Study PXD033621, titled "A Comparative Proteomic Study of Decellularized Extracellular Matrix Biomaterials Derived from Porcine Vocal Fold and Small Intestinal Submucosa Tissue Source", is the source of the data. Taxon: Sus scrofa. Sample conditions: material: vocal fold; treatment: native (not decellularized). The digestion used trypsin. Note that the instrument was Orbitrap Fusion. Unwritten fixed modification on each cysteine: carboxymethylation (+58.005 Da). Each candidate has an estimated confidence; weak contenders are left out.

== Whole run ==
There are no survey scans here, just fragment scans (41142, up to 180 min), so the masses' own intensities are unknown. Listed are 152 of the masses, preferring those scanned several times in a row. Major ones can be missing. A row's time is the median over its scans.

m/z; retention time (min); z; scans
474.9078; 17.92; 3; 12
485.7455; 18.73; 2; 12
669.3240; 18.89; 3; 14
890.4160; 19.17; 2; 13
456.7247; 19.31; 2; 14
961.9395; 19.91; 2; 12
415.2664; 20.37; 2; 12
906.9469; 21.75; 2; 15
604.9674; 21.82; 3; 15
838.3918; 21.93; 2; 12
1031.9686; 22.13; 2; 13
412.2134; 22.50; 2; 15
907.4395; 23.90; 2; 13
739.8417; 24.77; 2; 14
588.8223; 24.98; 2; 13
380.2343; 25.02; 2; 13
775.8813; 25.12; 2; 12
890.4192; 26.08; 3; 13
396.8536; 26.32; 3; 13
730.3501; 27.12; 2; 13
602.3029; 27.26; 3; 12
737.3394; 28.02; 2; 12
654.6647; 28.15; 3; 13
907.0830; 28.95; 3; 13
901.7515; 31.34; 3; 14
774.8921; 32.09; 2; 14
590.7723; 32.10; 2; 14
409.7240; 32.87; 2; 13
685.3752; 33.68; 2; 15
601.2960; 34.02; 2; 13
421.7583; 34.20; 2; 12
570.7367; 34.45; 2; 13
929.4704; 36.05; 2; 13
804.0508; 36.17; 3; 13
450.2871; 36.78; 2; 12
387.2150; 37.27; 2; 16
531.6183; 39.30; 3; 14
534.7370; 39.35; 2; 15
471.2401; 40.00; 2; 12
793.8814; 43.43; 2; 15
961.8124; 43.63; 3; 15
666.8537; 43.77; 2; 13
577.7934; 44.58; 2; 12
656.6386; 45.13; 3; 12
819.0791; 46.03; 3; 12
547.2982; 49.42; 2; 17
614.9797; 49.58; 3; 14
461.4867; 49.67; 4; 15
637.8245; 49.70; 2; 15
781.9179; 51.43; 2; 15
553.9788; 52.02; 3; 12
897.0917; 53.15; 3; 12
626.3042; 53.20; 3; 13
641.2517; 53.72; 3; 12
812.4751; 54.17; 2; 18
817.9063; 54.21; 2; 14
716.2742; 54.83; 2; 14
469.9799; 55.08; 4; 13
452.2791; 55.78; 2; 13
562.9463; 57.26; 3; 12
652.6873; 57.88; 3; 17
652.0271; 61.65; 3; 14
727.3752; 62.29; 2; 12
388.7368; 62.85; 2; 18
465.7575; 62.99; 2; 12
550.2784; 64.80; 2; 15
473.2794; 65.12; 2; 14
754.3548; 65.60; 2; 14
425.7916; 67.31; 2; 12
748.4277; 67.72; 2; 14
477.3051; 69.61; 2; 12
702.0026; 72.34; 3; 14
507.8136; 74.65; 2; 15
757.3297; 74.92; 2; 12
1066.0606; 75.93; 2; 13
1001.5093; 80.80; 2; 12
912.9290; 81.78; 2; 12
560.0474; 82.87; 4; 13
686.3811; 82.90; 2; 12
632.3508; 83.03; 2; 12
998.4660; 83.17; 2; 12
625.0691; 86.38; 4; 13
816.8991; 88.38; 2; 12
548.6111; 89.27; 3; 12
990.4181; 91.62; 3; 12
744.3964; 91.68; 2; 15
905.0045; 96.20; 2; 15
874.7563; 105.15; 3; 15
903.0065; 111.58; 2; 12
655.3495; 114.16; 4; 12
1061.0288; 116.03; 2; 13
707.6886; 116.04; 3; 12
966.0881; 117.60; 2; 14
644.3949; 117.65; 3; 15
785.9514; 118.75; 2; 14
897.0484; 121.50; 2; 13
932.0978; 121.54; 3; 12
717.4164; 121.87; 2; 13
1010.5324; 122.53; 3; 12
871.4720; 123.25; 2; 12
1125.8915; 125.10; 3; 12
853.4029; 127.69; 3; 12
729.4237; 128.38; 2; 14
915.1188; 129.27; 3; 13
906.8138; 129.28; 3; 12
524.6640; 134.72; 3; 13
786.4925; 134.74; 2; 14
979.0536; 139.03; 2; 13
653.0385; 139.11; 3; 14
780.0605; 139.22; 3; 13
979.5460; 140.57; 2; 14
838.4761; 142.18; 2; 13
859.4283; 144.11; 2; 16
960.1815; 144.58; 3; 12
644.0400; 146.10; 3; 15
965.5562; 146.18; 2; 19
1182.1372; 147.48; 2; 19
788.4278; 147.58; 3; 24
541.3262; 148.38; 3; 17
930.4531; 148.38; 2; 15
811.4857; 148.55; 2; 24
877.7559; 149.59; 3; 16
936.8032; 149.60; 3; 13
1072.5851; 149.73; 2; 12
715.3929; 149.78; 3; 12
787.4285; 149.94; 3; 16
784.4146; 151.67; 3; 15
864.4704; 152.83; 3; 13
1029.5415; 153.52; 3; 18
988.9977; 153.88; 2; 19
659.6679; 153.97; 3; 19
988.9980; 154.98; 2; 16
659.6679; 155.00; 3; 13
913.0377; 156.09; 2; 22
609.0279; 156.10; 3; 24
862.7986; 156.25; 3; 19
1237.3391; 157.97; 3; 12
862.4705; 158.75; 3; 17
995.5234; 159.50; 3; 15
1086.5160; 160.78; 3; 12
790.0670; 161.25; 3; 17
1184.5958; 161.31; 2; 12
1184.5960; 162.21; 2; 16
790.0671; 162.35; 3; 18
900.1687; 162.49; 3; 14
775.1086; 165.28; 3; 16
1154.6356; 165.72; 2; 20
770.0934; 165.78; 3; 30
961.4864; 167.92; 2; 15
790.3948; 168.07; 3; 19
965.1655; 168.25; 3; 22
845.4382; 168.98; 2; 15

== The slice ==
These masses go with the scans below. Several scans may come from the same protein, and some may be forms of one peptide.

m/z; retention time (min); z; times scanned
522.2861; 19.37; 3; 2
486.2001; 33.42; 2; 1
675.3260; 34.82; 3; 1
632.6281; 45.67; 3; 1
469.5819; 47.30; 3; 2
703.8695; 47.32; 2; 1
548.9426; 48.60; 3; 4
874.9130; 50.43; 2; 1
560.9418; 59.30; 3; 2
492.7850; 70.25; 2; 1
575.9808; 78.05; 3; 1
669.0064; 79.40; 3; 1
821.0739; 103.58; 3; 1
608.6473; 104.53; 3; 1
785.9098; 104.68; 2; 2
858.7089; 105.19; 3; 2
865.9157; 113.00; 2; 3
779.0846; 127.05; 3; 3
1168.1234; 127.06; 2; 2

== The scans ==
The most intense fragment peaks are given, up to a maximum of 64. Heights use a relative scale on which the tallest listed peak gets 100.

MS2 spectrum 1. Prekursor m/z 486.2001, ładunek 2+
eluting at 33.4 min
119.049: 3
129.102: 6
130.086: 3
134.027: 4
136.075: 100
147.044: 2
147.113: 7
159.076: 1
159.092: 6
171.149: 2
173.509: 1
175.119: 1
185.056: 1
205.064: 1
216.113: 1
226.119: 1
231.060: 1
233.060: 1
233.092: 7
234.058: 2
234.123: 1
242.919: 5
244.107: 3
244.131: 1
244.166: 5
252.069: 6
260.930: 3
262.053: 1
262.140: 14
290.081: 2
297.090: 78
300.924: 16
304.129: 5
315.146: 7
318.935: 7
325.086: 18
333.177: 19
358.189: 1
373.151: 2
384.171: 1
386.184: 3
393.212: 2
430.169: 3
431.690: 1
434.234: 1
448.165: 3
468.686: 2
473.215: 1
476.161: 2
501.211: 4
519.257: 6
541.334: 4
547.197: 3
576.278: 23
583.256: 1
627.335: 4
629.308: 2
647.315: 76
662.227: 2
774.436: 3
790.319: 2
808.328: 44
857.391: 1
Top hit: YCAGWADK 99%
Protein: Aldehyde dehydrogenase 1A1 (A0A8D1TNV3)
Annotated peaks: imm(Y) (136.08), a2 (297.09), y6 (647.32), y7 (808.33), y5 (576.28), y3 (333.18), b2 (325.09), y2 (262.14), y1 (147.11), internal AGW (315.15), y4 (519.26), imm(W) (159.09), y1-H2O (129.10), internal AGWA (386.18), y1-NH3 (130.09), internal GW (244.11), internal GWAD (430.17), internal CAGW (476.16), internal WAD (373.15), internal CAG (290.08), y7-H2O (790.32), y6-H2O (629.31), internal CA-CO (205.06), internal CA (233.06), internal GW-CO (216.11), y2-H2O (244.13)

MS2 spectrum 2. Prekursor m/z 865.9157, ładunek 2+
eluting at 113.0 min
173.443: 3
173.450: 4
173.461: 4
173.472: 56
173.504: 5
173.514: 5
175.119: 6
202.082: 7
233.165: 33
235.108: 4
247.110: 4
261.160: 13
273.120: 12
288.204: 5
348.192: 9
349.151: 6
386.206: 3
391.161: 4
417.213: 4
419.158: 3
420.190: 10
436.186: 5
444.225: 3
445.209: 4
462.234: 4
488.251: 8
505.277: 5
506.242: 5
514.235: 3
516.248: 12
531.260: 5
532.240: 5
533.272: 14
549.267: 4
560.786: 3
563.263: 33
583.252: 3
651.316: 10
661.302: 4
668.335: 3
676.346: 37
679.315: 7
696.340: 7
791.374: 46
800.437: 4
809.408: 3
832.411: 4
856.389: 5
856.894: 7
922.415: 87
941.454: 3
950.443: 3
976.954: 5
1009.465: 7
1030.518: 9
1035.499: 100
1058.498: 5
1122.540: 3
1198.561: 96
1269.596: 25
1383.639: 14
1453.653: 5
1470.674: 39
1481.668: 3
Top hit: LFSNAYLMDLGGCIR 99%
Protein: Aldehyde dehydrogenase 1A1 (A0A8D1TNV3)
Annotated peaks: y9 (1035.50), y10 (1198.56), y8 (922.42), y7 (791.37), y13 (1470.67), y6 (676.35), y5 (563.26), a2 (233.17), y11 (1269.60), b5 (533.27), y12 (1383.64), b2 (261.16), b5-NH3 (516.25), internal SNA (273.12), internal FSNA (420.19), b3 (348.19), b6-NH3 (679.32), internal SN (202.08), b6 (696.34), internal FSN (349.15), y1 (175.12), y4 (506.24), y2 (288.20), a5 (505.28), internal SNAY (436.19), y13-NH3 (1453.65), b4-NH3 (445.21), internal FS (235.11), b4 (462.23), b4-H2O (444.23)

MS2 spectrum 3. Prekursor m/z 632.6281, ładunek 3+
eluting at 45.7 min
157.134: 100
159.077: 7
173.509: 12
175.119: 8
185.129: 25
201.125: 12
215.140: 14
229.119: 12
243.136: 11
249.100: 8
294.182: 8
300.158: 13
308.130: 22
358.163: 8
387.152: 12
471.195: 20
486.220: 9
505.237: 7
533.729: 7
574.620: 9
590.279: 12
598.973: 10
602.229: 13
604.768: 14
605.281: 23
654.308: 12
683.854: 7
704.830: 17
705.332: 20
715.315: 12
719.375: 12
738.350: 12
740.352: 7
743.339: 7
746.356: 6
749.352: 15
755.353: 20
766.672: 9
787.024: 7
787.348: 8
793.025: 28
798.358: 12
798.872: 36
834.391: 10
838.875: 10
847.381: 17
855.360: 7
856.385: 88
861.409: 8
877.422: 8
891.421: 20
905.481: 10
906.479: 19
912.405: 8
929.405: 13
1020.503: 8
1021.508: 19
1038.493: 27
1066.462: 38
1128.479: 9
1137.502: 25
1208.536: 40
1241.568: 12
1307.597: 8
Top hit: ALDSTTVAAHESEIYCK 99%
Protein: Cysteine and glycine rich protein 3 (CSRP3, F6Q6A7)
Annotated peaks: a2 (157.13), y15²⁺ (856.39), y10 (1208.54), y8 (1066.46), y14²⁺ (798.87), b2 (185.13), y9 (1137.50), y2 (308.13), y12²⁺ 13C (705.33), y3 (471.20), y13²⁺ (755.35), y15-H2O²⁺ (847.38), y12²⁺ (704.83), y10²⁺ (604.77), internal EI-CO (215.14), b3 (300.16), y7 (929.41), internal LD (229.12), y11²⁺ (654.31), internal TV (201.13), internal EI (243.14), y11 (1307.60), y8²⁺ (533.73), y13-H2O²⁺ (746.36)

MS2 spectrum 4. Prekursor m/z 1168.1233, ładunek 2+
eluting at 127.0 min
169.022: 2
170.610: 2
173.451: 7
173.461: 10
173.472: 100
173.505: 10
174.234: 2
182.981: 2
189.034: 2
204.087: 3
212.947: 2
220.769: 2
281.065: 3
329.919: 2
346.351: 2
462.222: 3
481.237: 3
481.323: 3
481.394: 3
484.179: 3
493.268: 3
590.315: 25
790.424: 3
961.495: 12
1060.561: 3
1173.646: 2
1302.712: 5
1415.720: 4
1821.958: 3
Top hit: ILTSVDQYLELVGNSLPGTTSK 90%
Protein: Protein Niban 2 (A0A480IMC0)
Annotated peaks: y6 (590.32), y10 (961.50), y13 (1302.71), y11 (1060.56), y8 (790.42), y17 (1821.96), y5 (493.27), y12 (1173.65)

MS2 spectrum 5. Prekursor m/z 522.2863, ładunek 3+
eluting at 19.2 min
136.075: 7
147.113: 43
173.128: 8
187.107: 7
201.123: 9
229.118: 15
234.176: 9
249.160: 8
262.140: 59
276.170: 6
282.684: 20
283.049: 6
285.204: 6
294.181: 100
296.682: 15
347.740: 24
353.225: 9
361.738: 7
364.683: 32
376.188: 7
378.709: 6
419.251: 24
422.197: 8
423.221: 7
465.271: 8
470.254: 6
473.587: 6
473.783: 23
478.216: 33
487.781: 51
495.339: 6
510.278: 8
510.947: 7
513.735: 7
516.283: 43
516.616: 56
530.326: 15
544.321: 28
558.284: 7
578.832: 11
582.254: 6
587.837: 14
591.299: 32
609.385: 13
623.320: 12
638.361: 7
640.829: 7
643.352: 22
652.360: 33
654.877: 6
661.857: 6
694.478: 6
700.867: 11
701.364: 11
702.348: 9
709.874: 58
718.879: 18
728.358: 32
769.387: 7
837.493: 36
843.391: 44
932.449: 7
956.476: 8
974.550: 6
Top hit: RKPLNIDHLSEDK 99%
Protein: Troponin T, fast skeletal muscle (TNNT3, Q75NG9)
Annotated peaks: y2 (262.14), b12²⁺ (709.87), precursor-NH3³⁺ (516.62), b8²⁺ (487.78), y7 (843.39), precursor-H2O³⁺ (516.28), y1 (147.11), b7 (837.49), y4 (478.22), b11²⁺ (652.36), y6 (728.36), y6²⁺ (364.68), y5 (591.30), b9²⁺ (544.32), b7²⁺ (419.25), b11-H2O²⁺ (643.35), internal ID (229.12), b5-NH3²⁺ (296.68), b10²⁺ (587.84), b5 (609.39), b10-H2O²⁺ (578.83), b12-NH3²⁺ (701.36), b12-H2O²⁺ (700.87), b6-NH3²⁺ (353.23), internal LS (201.12), y8 (956.48), y7²⁺ (422.20), internal LS-CO (173.13), y11²⁺ (640.83), b6²⁺ (361.74), b4 (495.34), b2 (285.20), b8 (974.55), y12³⁺ (470.25)

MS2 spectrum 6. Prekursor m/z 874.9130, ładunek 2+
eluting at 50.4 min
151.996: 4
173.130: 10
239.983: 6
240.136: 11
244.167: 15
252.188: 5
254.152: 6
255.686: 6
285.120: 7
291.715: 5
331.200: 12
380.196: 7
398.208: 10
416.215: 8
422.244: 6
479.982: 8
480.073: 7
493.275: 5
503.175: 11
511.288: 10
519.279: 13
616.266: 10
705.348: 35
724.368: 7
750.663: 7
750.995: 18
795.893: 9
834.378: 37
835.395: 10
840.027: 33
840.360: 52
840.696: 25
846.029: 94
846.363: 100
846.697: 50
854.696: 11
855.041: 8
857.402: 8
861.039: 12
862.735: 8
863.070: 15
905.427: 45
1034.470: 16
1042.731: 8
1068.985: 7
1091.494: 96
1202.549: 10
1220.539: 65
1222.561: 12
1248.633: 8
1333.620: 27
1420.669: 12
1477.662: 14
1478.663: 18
Top hit: ASLGSLEGEAEGETSSPK 99%
Protein: PDZ domain-containing protein (A0A8D1PL61)
Annotated peaks: y11 (1091.49), y12 (1220.54), y9 (905.43), y8 (834.38), y7 (705.35), y13 (1333.62), y15 13C (1478.66), y10 (1034.47), y2 (244.17), y15 (1477.66), y5 (519.28), y3 (331.20), y14 (1420.67), b5-H2O (398.21), b6-H2O (511.29), y16²⁺ (795.89), b5 (416.22), b3-H2O (254.15)

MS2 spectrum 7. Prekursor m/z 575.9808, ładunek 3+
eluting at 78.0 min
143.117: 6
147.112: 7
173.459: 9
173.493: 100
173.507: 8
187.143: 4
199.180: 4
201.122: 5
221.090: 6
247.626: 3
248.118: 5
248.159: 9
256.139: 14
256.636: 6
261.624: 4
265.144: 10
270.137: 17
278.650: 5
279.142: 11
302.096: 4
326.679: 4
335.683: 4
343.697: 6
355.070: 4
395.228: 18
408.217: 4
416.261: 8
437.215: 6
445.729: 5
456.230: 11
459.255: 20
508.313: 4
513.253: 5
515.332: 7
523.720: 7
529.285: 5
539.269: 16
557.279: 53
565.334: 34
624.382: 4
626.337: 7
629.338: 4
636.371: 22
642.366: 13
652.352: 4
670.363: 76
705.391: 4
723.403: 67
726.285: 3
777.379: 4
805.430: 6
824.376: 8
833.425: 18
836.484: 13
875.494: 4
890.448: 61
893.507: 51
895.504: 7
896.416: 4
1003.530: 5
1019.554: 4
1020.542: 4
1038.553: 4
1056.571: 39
Top hit: RANNTLYGLSAGIFTK 99%
Protein: Aldehyde dehydrogenase 1A1 (A0A8D1TNV3)
Annotated peaks: b6 (670.36), y7 (723.40), b8 (890.45), b5 (557.28), y9 (893.51), y10 (1056.57), y5 (565.33), y6 (636.37), b7 (833.43), y3 (395.23), b5-H2O²⁺ (270.14), b5-H2O (539.27), y8 (836.48), a6 (642.37), b5²⁺ (279.14), b4 (456.23), y2 (248.16), y1 (147.11), internal YG (221.09), b8-NH3²⁺ (437.22), a7 (805.43), a5 (529.29), b9 (1003.53), b8²⁺ (445.73), internal LS (201.12), y10-H2O (1038.55), b6-H2O (652.35), b6-H2O²⁺ (326.68), y9-H2O (875.49), y4 (508.31), b6²⁺ (335.68), y7-H2O (705.39)

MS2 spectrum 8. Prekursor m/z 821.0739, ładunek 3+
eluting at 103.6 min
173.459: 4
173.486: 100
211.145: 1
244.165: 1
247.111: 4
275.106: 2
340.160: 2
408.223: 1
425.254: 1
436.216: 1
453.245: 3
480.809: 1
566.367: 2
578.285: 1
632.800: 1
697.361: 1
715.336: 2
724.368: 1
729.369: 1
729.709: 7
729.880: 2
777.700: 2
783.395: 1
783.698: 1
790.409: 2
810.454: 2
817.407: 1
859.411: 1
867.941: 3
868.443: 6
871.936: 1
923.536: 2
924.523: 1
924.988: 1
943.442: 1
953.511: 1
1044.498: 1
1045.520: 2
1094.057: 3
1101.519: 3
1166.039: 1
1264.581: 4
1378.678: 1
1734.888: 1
Top hit: LCPGGQLPFLLYGTEVHTDTNK 90%
Protein: Chloride intracellular channel protein (CLIC1, A0A8D2BPX7)
Annotated peaks: y20³⁺ (729.71), y15²⁺ 13C (868.44), a2 (247.11), y11 (1264.58), y15²⁺ (867.94), y10 (1101.52), y20²⁺ (1094.06), y6 (715.34), b2 (275.11), y19²⁺ (1045.52), y11²⁺ (632.80), y9 (1044.50), y15 (1734.89), y5 (578.29), y21-NH3²⁺ (1166.04), y8 (943.44), y19³⁺ (697.36)

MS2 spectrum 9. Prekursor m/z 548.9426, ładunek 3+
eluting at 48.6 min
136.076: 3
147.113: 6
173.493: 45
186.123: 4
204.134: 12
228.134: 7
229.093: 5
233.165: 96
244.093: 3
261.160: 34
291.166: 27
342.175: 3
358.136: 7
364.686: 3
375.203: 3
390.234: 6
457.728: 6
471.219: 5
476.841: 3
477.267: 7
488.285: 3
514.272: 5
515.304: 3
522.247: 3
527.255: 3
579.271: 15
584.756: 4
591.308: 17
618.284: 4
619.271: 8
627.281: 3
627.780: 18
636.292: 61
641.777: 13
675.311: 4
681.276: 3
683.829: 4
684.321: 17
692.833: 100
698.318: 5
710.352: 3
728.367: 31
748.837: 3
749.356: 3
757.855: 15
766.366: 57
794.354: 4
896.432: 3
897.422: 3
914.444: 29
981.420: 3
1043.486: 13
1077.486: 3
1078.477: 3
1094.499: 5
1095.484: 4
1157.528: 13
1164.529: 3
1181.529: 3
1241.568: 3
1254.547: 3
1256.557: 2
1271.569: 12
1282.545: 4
Top hit: IFINNEWHNSVSGK 99%
Protein: Aldehyde dehydrogenase 1A1 (A0A8D1TNV3)
Annotated peaks: y12²⁺ (692.83), a2 (233.17), y11²⁺ (636.29), y13²⁺ (766.37), b2 (261.16), y7 (728.37), y8 (914.44), y3 (291.17), y11-NH3²⁺ (627.78), y6 (591.31), y12-NH3²⁺ (684.32), y10²⁺ (579.27), y13-NH3²⁺ (757.86), y10 (1157.53), y9 (1043.49), y11 (1271.57), y2 (204.13), internal IN (228.13), y5 (477.27), internal NNE (358.14), y4 (390.23), y8²⁺ (457.73), y1 (147.11), internal NN (229.09), internal INNE (471.22), y12-H2O²⁺ (683.83), y2-H2O (186.12), internal INN (342.18), y11-NH3 (1254.55), y9²⁺ (522.25), y11-H2O²⁺ (627.28), y7-H2O (710.35), y8-H2O (896.43), y7²⁺ (364.69), internal FIN (375.20), b4 (488.29), y8-NH3 (897.42), internal NE (244.09)

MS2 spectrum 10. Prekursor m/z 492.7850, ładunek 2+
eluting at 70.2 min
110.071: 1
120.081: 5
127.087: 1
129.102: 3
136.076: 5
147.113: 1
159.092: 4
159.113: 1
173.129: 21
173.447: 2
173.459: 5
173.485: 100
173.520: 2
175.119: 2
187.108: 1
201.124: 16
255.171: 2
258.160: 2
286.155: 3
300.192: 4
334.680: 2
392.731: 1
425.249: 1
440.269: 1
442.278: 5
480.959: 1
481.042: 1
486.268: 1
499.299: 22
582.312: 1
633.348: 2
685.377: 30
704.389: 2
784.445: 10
Top hit: SLVWGPGLR 99%
Protein: Glycosyl transferase CAP10 domain-containing protein (A0A8D1EC06)
Annotated peaks: y6 (685.38), y5 (499.30), a2 (173.13), b2 (201.12), y7 (784.45), y4 (442.28), b3 (300.19), imm(W) (159.09), internal VW (286.16), y1 (175.12), internal VW-CO (258.16), y6-NH3²⁺ (334.68), b4 (486.27), y4-NH3 (425.25), y7²⁺ (392.73)

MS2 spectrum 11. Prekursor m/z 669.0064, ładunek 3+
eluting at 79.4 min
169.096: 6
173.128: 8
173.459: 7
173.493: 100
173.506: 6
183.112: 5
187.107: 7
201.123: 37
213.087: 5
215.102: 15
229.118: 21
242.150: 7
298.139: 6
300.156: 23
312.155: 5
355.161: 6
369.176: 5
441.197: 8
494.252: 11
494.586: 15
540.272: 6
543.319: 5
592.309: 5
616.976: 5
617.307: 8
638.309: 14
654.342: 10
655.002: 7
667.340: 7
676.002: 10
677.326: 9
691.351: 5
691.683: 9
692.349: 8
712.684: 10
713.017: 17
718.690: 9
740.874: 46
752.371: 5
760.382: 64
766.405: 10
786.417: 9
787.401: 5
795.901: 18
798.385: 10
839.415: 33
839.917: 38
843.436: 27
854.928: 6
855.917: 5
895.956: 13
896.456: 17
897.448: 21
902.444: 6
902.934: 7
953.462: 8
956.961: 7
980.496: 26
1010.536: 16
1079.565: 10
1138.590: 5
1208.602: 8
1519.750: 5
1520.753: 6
Top hit: VDISAPDVEVHGPEWNLK 99%
Protein: PDZ domain-containing protein (A0A8D1PL61)
Annotated peaks: y13²⁺ (760.38), y15²⁺ 13C (839.92), y15²⁺ (839.42), y7 (843.44), y8 (980.50), y14²⁺ (795.90), y16²⁺ 13C (896.46), b2 (215.10), y16²⁺ (895.96), y9 (1079.57), y11²⁺ (654.34), y6 (786.42), internal PDVEVH (677.33), y10 (1208.60), y17²⁺ (953.46), internal PDVE (441.20), a2 (187.11), y13 13C (1520.75), y13 (1519.75), internal PDV (312.16)

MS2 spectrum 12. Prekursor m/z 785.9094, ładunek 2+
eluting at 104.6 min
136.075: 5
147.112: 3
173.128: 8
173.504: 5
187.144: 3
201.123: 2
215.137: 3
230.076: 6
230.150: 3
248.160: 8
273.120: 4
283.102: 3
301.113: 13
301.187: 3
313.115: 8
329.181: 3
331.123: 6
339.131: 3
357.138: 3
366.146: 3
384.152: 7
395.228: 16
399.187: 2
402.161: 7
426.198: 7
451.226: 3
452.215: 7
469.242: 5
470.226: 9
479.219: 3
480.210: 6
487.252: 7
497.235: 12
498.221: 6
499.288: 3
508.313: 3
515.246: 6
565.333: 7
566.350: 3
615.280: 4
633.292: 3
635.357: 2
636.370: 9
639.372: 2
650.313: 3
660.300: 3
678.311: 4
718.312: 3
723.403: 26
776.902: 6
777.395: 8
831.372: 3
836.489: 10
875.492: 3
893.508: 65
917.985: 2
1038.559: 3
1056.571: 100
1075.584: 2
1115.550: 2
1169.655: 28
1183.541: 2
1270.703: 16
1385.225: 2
Against scan 7, this peptide measures about 155.12 Da lighter. The peaks in common include scan 7's y3, y4, y5, y6, y7, y8, y9 and y10. Shifted by that mass: scan 7's b4 to 301.11 (b3 here), b5 to 402.16 (b4 here), b6 to 515.25 (b5 here), b7 to 678.31 (b6 here).
Top hit: AN[Deamidated]NTLYGLSAGIFTK 60%; or ANN[Deamidated]TLYGLSAGIFTK 40%
Too few site-determining ions to place the modification firmly.
Protein: Aldehyde dehydrogenase 1A1 (A0A8D1TNV3)
Annotated peaks (top candidate): y10 (1056.57), y9 (893.51), y11 (1169.66), y7 (723.40), y3 (395.23), y12 (1270.70), b3 (301.11), b5-H2O (497.24), y8 (836.49), y6 (636.37), internal LS-CO (173.13), precursor-NH3²⁺ (777.40), internal N[Deamidated]NT-H2O (313.12), y2 (248.16), b4 (402.16), a5 (487.25), y5 (565.33), b4-H2O (384.15), internal N[Deamidated]NT (331.12), b5-NH3 (498.22), b5 (515.25), precursor-H2O²⁺ (776.90), internal N[Deamidated]N (230.08), imm(Y) (136.08), b6 (678.31), a3 (273.12), b6-H2O (660.30), y10-H2O (1038.56), y9-H2O (875.49), internal TL (215.14), y2-H2O (230.15), internal NTL (329.18), y4 (508.31), y1 (147.11), a6 (650.31), b3-H2O (283.10), internal TL-CO (187.14), internal LS (201.12)

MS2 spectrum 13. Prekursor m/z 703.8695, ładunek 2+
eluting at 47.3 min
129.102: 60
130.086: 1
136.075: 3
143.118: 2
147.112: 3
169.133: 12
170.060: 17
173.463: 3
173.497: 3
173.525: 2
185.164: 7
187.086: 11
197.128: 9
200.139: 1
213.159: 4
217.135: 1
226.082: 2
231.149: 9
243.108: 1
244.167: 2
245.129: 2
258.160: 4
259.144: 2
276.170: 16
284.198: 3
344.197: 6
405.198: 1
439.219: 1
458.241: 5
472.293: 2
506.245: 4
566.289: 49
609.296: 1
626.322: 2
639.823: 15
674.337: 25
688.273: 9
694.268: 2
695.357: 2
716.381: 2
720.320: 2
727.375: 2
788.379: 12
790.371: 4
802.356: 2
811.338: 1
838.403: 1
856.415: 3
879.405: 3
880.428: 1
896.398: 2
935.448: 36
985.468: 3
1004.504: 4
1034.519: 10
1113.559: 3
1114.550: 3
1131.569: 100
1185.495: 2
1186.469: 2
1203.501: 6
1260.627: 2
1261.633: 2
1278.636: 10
Top hit: KFPVFNPATEEK 99%
Protein: Aldehyde dehydrogenase 1A1 (A0A8D1TNV3)
Annotated peaks: y1-H2O (129.10), b10²⁺ (566.29), y8 (935.45), y6 (674.34), b2 (276.17), y11²⁺ (639.82), y7 (788.38), internal PV-CO (169.13), y11 (1278.64), y9 (1034.52), internal PV (197.13), internal FPV (344.20), internal PVFN (458.24), y4 (506.25), b2-H2O (258.16), y1 (147.11), b10-NH3 (1114.55), precursor-NH3²⁺ (695.36), internal FP (245.13), b2-NH3 (259.14), b6-NH3 (716.38), b11 13C (1261.63), b4 (472.29), b11 (1260.63), internal FP-CO (217.14), y1-NH3 (130.09), y3 (405.20)

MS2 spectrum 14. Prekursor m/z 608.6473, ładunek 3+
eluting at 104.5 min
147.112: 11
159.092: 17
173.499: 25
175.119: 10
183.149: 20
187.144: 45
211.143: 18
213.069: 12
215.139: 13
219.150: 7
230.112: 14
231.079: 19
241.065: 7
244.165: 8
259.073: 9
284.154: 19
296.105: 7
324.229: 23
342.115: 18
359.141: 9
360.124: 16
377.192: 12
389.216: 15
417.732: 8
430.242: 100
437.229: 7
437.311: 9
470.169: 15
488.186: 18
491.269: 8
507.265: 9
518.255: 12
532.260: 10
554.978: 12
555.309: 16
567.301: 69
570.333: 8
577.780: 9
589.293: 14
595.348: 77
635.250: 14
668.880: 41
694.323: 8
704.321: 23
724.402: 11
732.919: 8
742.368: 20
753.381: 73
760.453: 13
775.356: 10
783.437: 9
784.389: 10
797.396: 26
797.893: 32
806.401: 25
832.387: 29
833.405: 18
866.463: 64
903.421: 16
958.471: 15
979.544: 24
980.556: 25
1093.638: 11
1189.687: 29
Top hit: CPTQFPLILWHPSAR 99%
Protein: Protein Niban 2 (A0A480IMC0)
Annotated peaks: y4 (430.24), y10²⁺ (595.35), y6 (753.38), y5 (567.30), y7 (866.46), y11²⁺ (668.88), y10 (1189.69), y8 13C (980.56), y8 (979.54), internal PLI (324.23), internal PL-CO (183.15), y5²⁺ (284.15), a2 (231.08), internal PL (211.14), b3-H2O (342.12), b4 (488.19), imm(W) (159.09), b3 (360.12), y14³⁺ 13C (555.31), b8 (958.47), b4-H2O (470.17), internal TQ (230.11), b5 (635.25), internal PLILWH (760.45), y14³⁺ (554.98), y6²⁺ (377.19), y12-NH3²⁺ (724.40), y1 (175.12), b2 (259.07), internal PLIL (437.31), y13²⁺ (783.44), y12²⁺ (732.92), internal LWH (437.23), b2-H2O (241.07)

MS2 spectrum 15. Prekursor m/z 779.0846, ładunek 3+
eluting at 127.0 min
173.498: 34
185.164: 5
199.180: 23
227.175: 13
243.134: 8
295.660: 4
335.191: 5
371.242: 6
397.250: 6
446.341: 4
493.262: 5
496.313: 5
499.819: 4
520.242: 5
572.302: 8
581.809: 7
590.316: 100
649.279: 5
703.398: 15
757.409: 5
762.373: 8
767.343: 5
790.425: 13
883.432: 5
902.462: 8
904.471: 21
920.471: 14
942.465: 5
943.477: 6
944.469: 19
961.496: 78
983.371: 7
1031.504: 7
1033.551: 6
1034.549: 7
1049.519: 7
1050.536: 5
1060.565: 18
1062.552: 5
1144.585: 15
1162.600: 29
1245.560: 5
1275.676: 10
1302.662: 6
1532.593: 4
Same neutral mass as scan 4, at another charge and at about the same time. Shared peaks include that scan's y5, y6, y8, y10 and y11.
Top hit: ILTSVDQYLELVGNSLPGTTSK 99%
Protein: Protein Niban 2 (A0A480IMC0)
Annotated peaks: y6 (590.32), y10 (961.50), b10 (1162.60), a2 (199.18), y9 (904.47), y10-NH3 (944.47), y11 (1060.57), y7 (703.40), b10-H2O (1144.59), b8 (920.47), b2 (227.18), y8 (790.43), b11 (1275.68), internal LE (243.13), y6-H2O (572.30), b8-H2O (902.46), b9 13C (1034.55), y10-H2O (943.48), b9 (1033.55), b4-H2O (397.25), b5-H2O (496.31), y3 (335.19), y5 (493.26), b7 (757.41), internal DQYL (520.24), y6²⁺ (295.66)

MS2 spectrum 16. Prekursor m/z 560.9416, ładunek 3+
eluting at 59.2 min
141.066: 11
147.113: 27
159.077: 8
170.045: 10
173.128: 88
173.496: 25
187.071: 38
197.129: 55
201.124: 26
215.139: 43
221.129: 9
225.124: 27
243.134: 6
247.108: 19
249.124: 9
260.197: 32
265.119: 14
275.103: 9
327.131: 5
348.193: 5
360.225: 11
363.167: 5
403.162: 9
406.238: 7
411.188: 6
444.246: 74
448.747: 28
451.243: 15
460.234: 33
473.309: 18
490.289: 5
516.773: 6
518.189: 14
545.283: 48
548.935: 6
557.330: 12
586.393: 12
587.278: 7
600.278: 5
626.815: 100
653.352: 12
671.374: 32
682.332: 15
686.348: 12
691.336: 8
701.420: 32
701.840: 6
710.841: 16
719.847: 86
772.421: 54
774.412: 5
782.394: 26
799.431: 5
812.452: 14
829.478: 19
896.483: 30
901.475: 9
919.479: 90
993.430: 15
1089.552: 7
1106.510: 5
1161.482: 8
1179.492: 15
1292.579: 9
Top hit: ELGEYGLHEYTEIK 99%
Protein: Aldehyde dehydrogenase 1A1 (A0A8D1TNV3)
Annotated peaks: y10²⁺ (626.82), y12²⁺ (719.85), y9²⁺ (545.28), a2 (215.14), y7²⁺ (460.23), y2 (260.20), b2-H2O (225.12), y1 (147.11), y6 (782.39), y12-H2O²⁺ (710.84), y11-H2O²⁺ (682.33), y5 (653.35), b11 (1292.58), y11²⁺ (691.34), y9 (1089.55), y8²⁺ (516.77), b4-H2O (411.19), b2 (243.13), y4 (490.29)
Apparently also in the isolation window: EYQDLLNVK/2 at m/z 561.30, with y3 (360.23), y4 (473.31), y5 (586.39), y6 (701.42), y7 (829.48)

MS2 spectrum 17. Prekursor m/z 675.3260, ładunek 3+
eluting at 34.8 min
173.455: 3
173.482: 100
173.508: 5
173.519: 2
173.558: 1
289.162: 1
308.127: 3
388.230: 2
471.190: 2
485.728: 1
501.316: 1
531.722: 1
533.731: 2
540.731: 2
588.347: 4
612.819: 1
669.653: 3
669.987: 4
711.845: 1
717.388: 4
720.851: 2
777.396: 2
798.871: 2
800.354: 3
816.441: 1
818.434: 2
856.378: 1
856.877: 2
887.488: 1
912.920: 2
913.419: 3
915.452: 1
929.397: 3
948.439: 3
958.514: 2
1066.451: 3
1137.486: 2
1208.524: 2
Compared with scan 3, this peptide measures about 128.09 Da heavier. Shared peaks include scan 3's y3, y7, y8, y8²⁺, y9, y10, y14²⁺ and y15²⁺.
Top hit: KALDSTTVAAHESEIYCK 99%
Protein: Cysteine and glycine rich protein 3 (CSRP3, F6Q6A7)
Annotated peaks: precursor-NH3³⁺ 13C (669.99), b7 (717.39), y8 (1066.45), y17²⁺ (948.44), y7 (929.40), y16²⁺ 13C (913.42), y2 (308.13), precursor-NH3³⁺ (669.65), y6 (800.35), y16²⁺ (912.92), y10 (1208.52), y8²⁺ (533.73), b14²⁺ (720.85), y15²⁺ 13C (856.88), b15²⁺ (777.40), b10 (958.51), y3 (471.19), y9 (1137.49), y14²⁺ (798.87), y15²⁺ (856.38), b12²⁺ (612.82), b14-H2O²⁺ (711.85), b8 (816.44), b9 (887.49)

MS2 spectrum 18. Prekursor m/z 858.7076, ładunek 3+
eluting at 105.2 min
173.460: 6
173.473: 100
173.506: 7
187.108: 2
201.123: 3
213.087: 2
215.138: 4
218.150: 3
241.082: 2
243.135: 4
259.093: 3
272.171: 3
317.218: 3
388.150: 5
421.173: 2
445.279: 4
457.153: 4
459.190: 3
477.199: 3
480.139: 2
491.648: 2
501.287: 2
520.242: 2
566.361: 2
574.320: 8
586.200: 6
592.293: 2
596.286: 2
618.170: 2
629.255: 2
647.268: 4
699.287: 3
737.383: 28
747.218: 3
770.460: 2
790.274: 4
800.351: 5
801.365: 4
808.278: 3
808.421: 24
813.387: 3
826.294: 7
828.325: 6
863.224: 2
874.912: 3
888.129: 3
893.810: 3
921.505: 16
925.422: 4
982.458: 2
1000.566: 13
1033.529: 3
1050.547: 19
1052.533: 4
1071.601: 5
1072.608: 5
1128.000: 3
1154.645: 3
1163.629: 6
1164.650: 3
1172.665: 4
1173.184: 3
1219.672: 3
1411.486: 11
Top hit: EEFASTCPDDEEIELAYEQVAK 99%
Protein: Chloride intracellular channel protein (CLIC1, A0A8D2BPX7)
Annotated peaks: y6 (737.38), y7 (808.42), y9 (1050.55), y8 (921.51), b12 (1411.49), y5 (574.32), b7 (826.29), y10 (1163.63), internal PDDEE (586.20), b3-H2O (388.15), y4 (445.28), internal PDDE (457.15), b6-H2O (647.27), y3 (317.22), b4-H2O (459.19), y2 (218.15), b2 (259.09), y2-NH3 (201.12), internal PDDEEI (699.29), y9-NH3 (1033.53), y15²⁺ (874.91), b4 (477.20), b7-H2O (808.28), internal YEQV (520.24), b2-H2O (241.08), internal YEQ (421.17)

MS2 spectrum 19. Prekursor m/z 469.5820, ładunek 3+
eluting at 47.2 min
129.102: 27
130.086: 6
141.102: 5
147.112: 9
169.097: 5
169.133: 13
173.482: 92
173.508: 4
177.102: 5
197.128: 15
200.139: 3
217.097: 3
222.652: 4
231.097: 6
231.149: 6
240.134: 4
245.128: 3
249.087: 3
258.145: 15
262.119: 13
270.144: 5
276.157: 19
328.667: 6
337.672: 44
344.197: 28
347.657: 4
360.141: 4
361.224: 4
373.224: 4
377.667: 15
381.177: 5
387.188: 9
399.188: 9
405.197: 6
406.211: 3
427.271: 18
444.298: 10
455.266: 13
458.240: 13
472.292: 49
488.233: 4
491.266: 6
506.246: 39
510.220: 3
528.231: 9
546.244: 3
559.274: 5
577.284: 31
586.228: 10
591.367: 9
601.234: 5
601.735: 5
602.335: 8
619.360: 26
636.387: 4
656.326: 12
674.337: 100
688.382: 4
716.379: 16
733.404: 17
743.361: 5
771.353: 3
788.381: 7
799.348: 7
The same neutral mass as scan 13, at another charge and at about the same time. The peaks in common include scan 13's b4, y1, y3, y4, y6 and y7.
Top hit: KFPVFNPATEEK 99%
Protein: Aldehyde dehydrogenase 1A1 (A0A8D1TNV3)
Annotated peaks: y6 (674.34), b4 (472.29), y6²⁺ (337.67), y4 (506.25), y5 (577.28), internal FPV (344.20), y1-H2O (129.10), b5 (619.36), y2 (276.16), b6 (733.40), b6-NH3 (716.38), y2-H2O (258.15), internal PV (197.13), internal PVFN (458.24), internal PV-CO (169.13), b4-NH3 (455.27), internal FN (262.12), y6-H2O (656.33), a4 (444.30), internal PATEE (528.23), internal PATE (399.19), y3-H2O (387.19), y1 (147.11), a5 (591.37), b5-NH3 (602.34), y7 (788.38), y1-NH3 (130.09), internal TE (231.10), y3 (405.20), internal FPVF (491.27), y6-H2O²⁺ (328.67), y5-H2O (559.27), internal PAT (270.14), internal PA-CO (141.10), internal PA (169.10), y4-H2O (488.23), b3 (373.22), internal TEE (360.14), internal FP (245.13), y7-NH3 (771.35)

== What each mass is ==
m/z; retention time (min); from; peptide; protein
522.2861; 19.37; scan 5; RKPLNIDHLSEDK; TNNT3
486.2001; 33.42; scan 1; YCAGWADK; Aldehyde dehydrogenase 1A1 (A0A8D1TNV3)
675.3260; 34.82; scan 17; KALDSTTVAAHESEIYCK; CSRP3
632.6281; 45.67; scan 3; ALDSTTVAAHESEIYCK; CSRP3
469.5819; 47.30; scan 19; KFPVFNPATEEK; Aldehyde dehydrogenase 1A1 (A0A8D1TNV3)
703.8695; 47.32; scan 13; KFPVFNPATEEK; Aldehyde dehydrogenase 1A1 (A0A8D1TNV3)
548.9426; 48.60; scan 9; IFINNEWHNSVSGK; Aldehyde dehydrogenase 1A1 (A0A8D1TNV3)
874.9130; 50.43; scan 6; ASLGSLEGEAEGETSSPK; PDZ domain-containing protein (A0A8D1PL61)
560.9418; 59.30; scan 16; ELGEYGLHEYTEIK; Aldehyde dehydrogenase 1A1 (A0A8D1TNV3)
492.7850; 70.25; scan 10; SLVWGPGLR; Glycosyl transferase CAP10 domain-containing protein (A0A8D1EC06)
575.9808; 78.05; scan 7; RANNTLYGLSAGIFTK; Aldehyde dehydrogenase 1A1 (A0A8D1TNV3)
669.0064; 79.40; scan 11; VDISAPDVEVHGPEWNLK; PDZ domain-containing protein (A0A8D1PL61)
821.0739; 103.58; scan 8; LCPGGQLPFLLYGTEVHTDTNK; CLIC1
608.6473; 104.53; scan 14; CPTQFPLILWHPSAR; Protein Niban 2 (A0A480IMC0)
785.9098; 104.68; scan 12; AN[Deamidated]NTLYGLSAGIFTK (site uncertain); Aldehyde dehydrogenase 1A1 (A0A8D1TNV3)
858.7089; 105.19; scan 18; EEFASTCPDDEEIELAYEQVAK; CLIC1
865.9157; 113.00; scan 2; LFSNAYLMDLGGCIR; Aldehyde dehydrogenase 1A1 (A0A8D1TNV3)
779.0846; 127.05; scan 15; ILTSVDQYLELVGNSLPGTTSK; Protein Niban 2 (A0A480IMC0)
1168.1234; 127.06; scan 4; ILTSVDQYLELVGNSLPGTTSK; Protein Niban 2 (A0A480IMC0)

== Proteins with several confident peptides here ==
- Scans 1, 2, 7, 9, 12, 13, 16 and 19: 7 peptides of Aldehyde dehydrogenase 1A1 (A0A8D1TNV3). These scans cover residues 29-54, 120-134, 138-145, 426-441 and 483-496 of its 507 residues.
- Scans 3 and 17: 2 peptides of Cysteine and glycine rich protein 3 (CSRP3, F6Q6A7). These scans cover residues 42-59 of its 200 residues.
- Scans 4, 14 and 15: 2 peptides of Protein Niban 2 (A0A480IMC0). These scans cover residues 124-145 and 154-168 of its 747 residues.
- Scans 6 and 11: 2 peptides of PDZ domain-containing protein (A0A8D1PL61). These scans cover residues 982-999 and 5478-5495 of its 5620 residues.
- Scans 8 and 18: 2 peptides of Chloride intracellular channel protein (CLIC1, A0A8D2BPX7). These scans cover residues 58-79 and 217-238 of its 241 residues.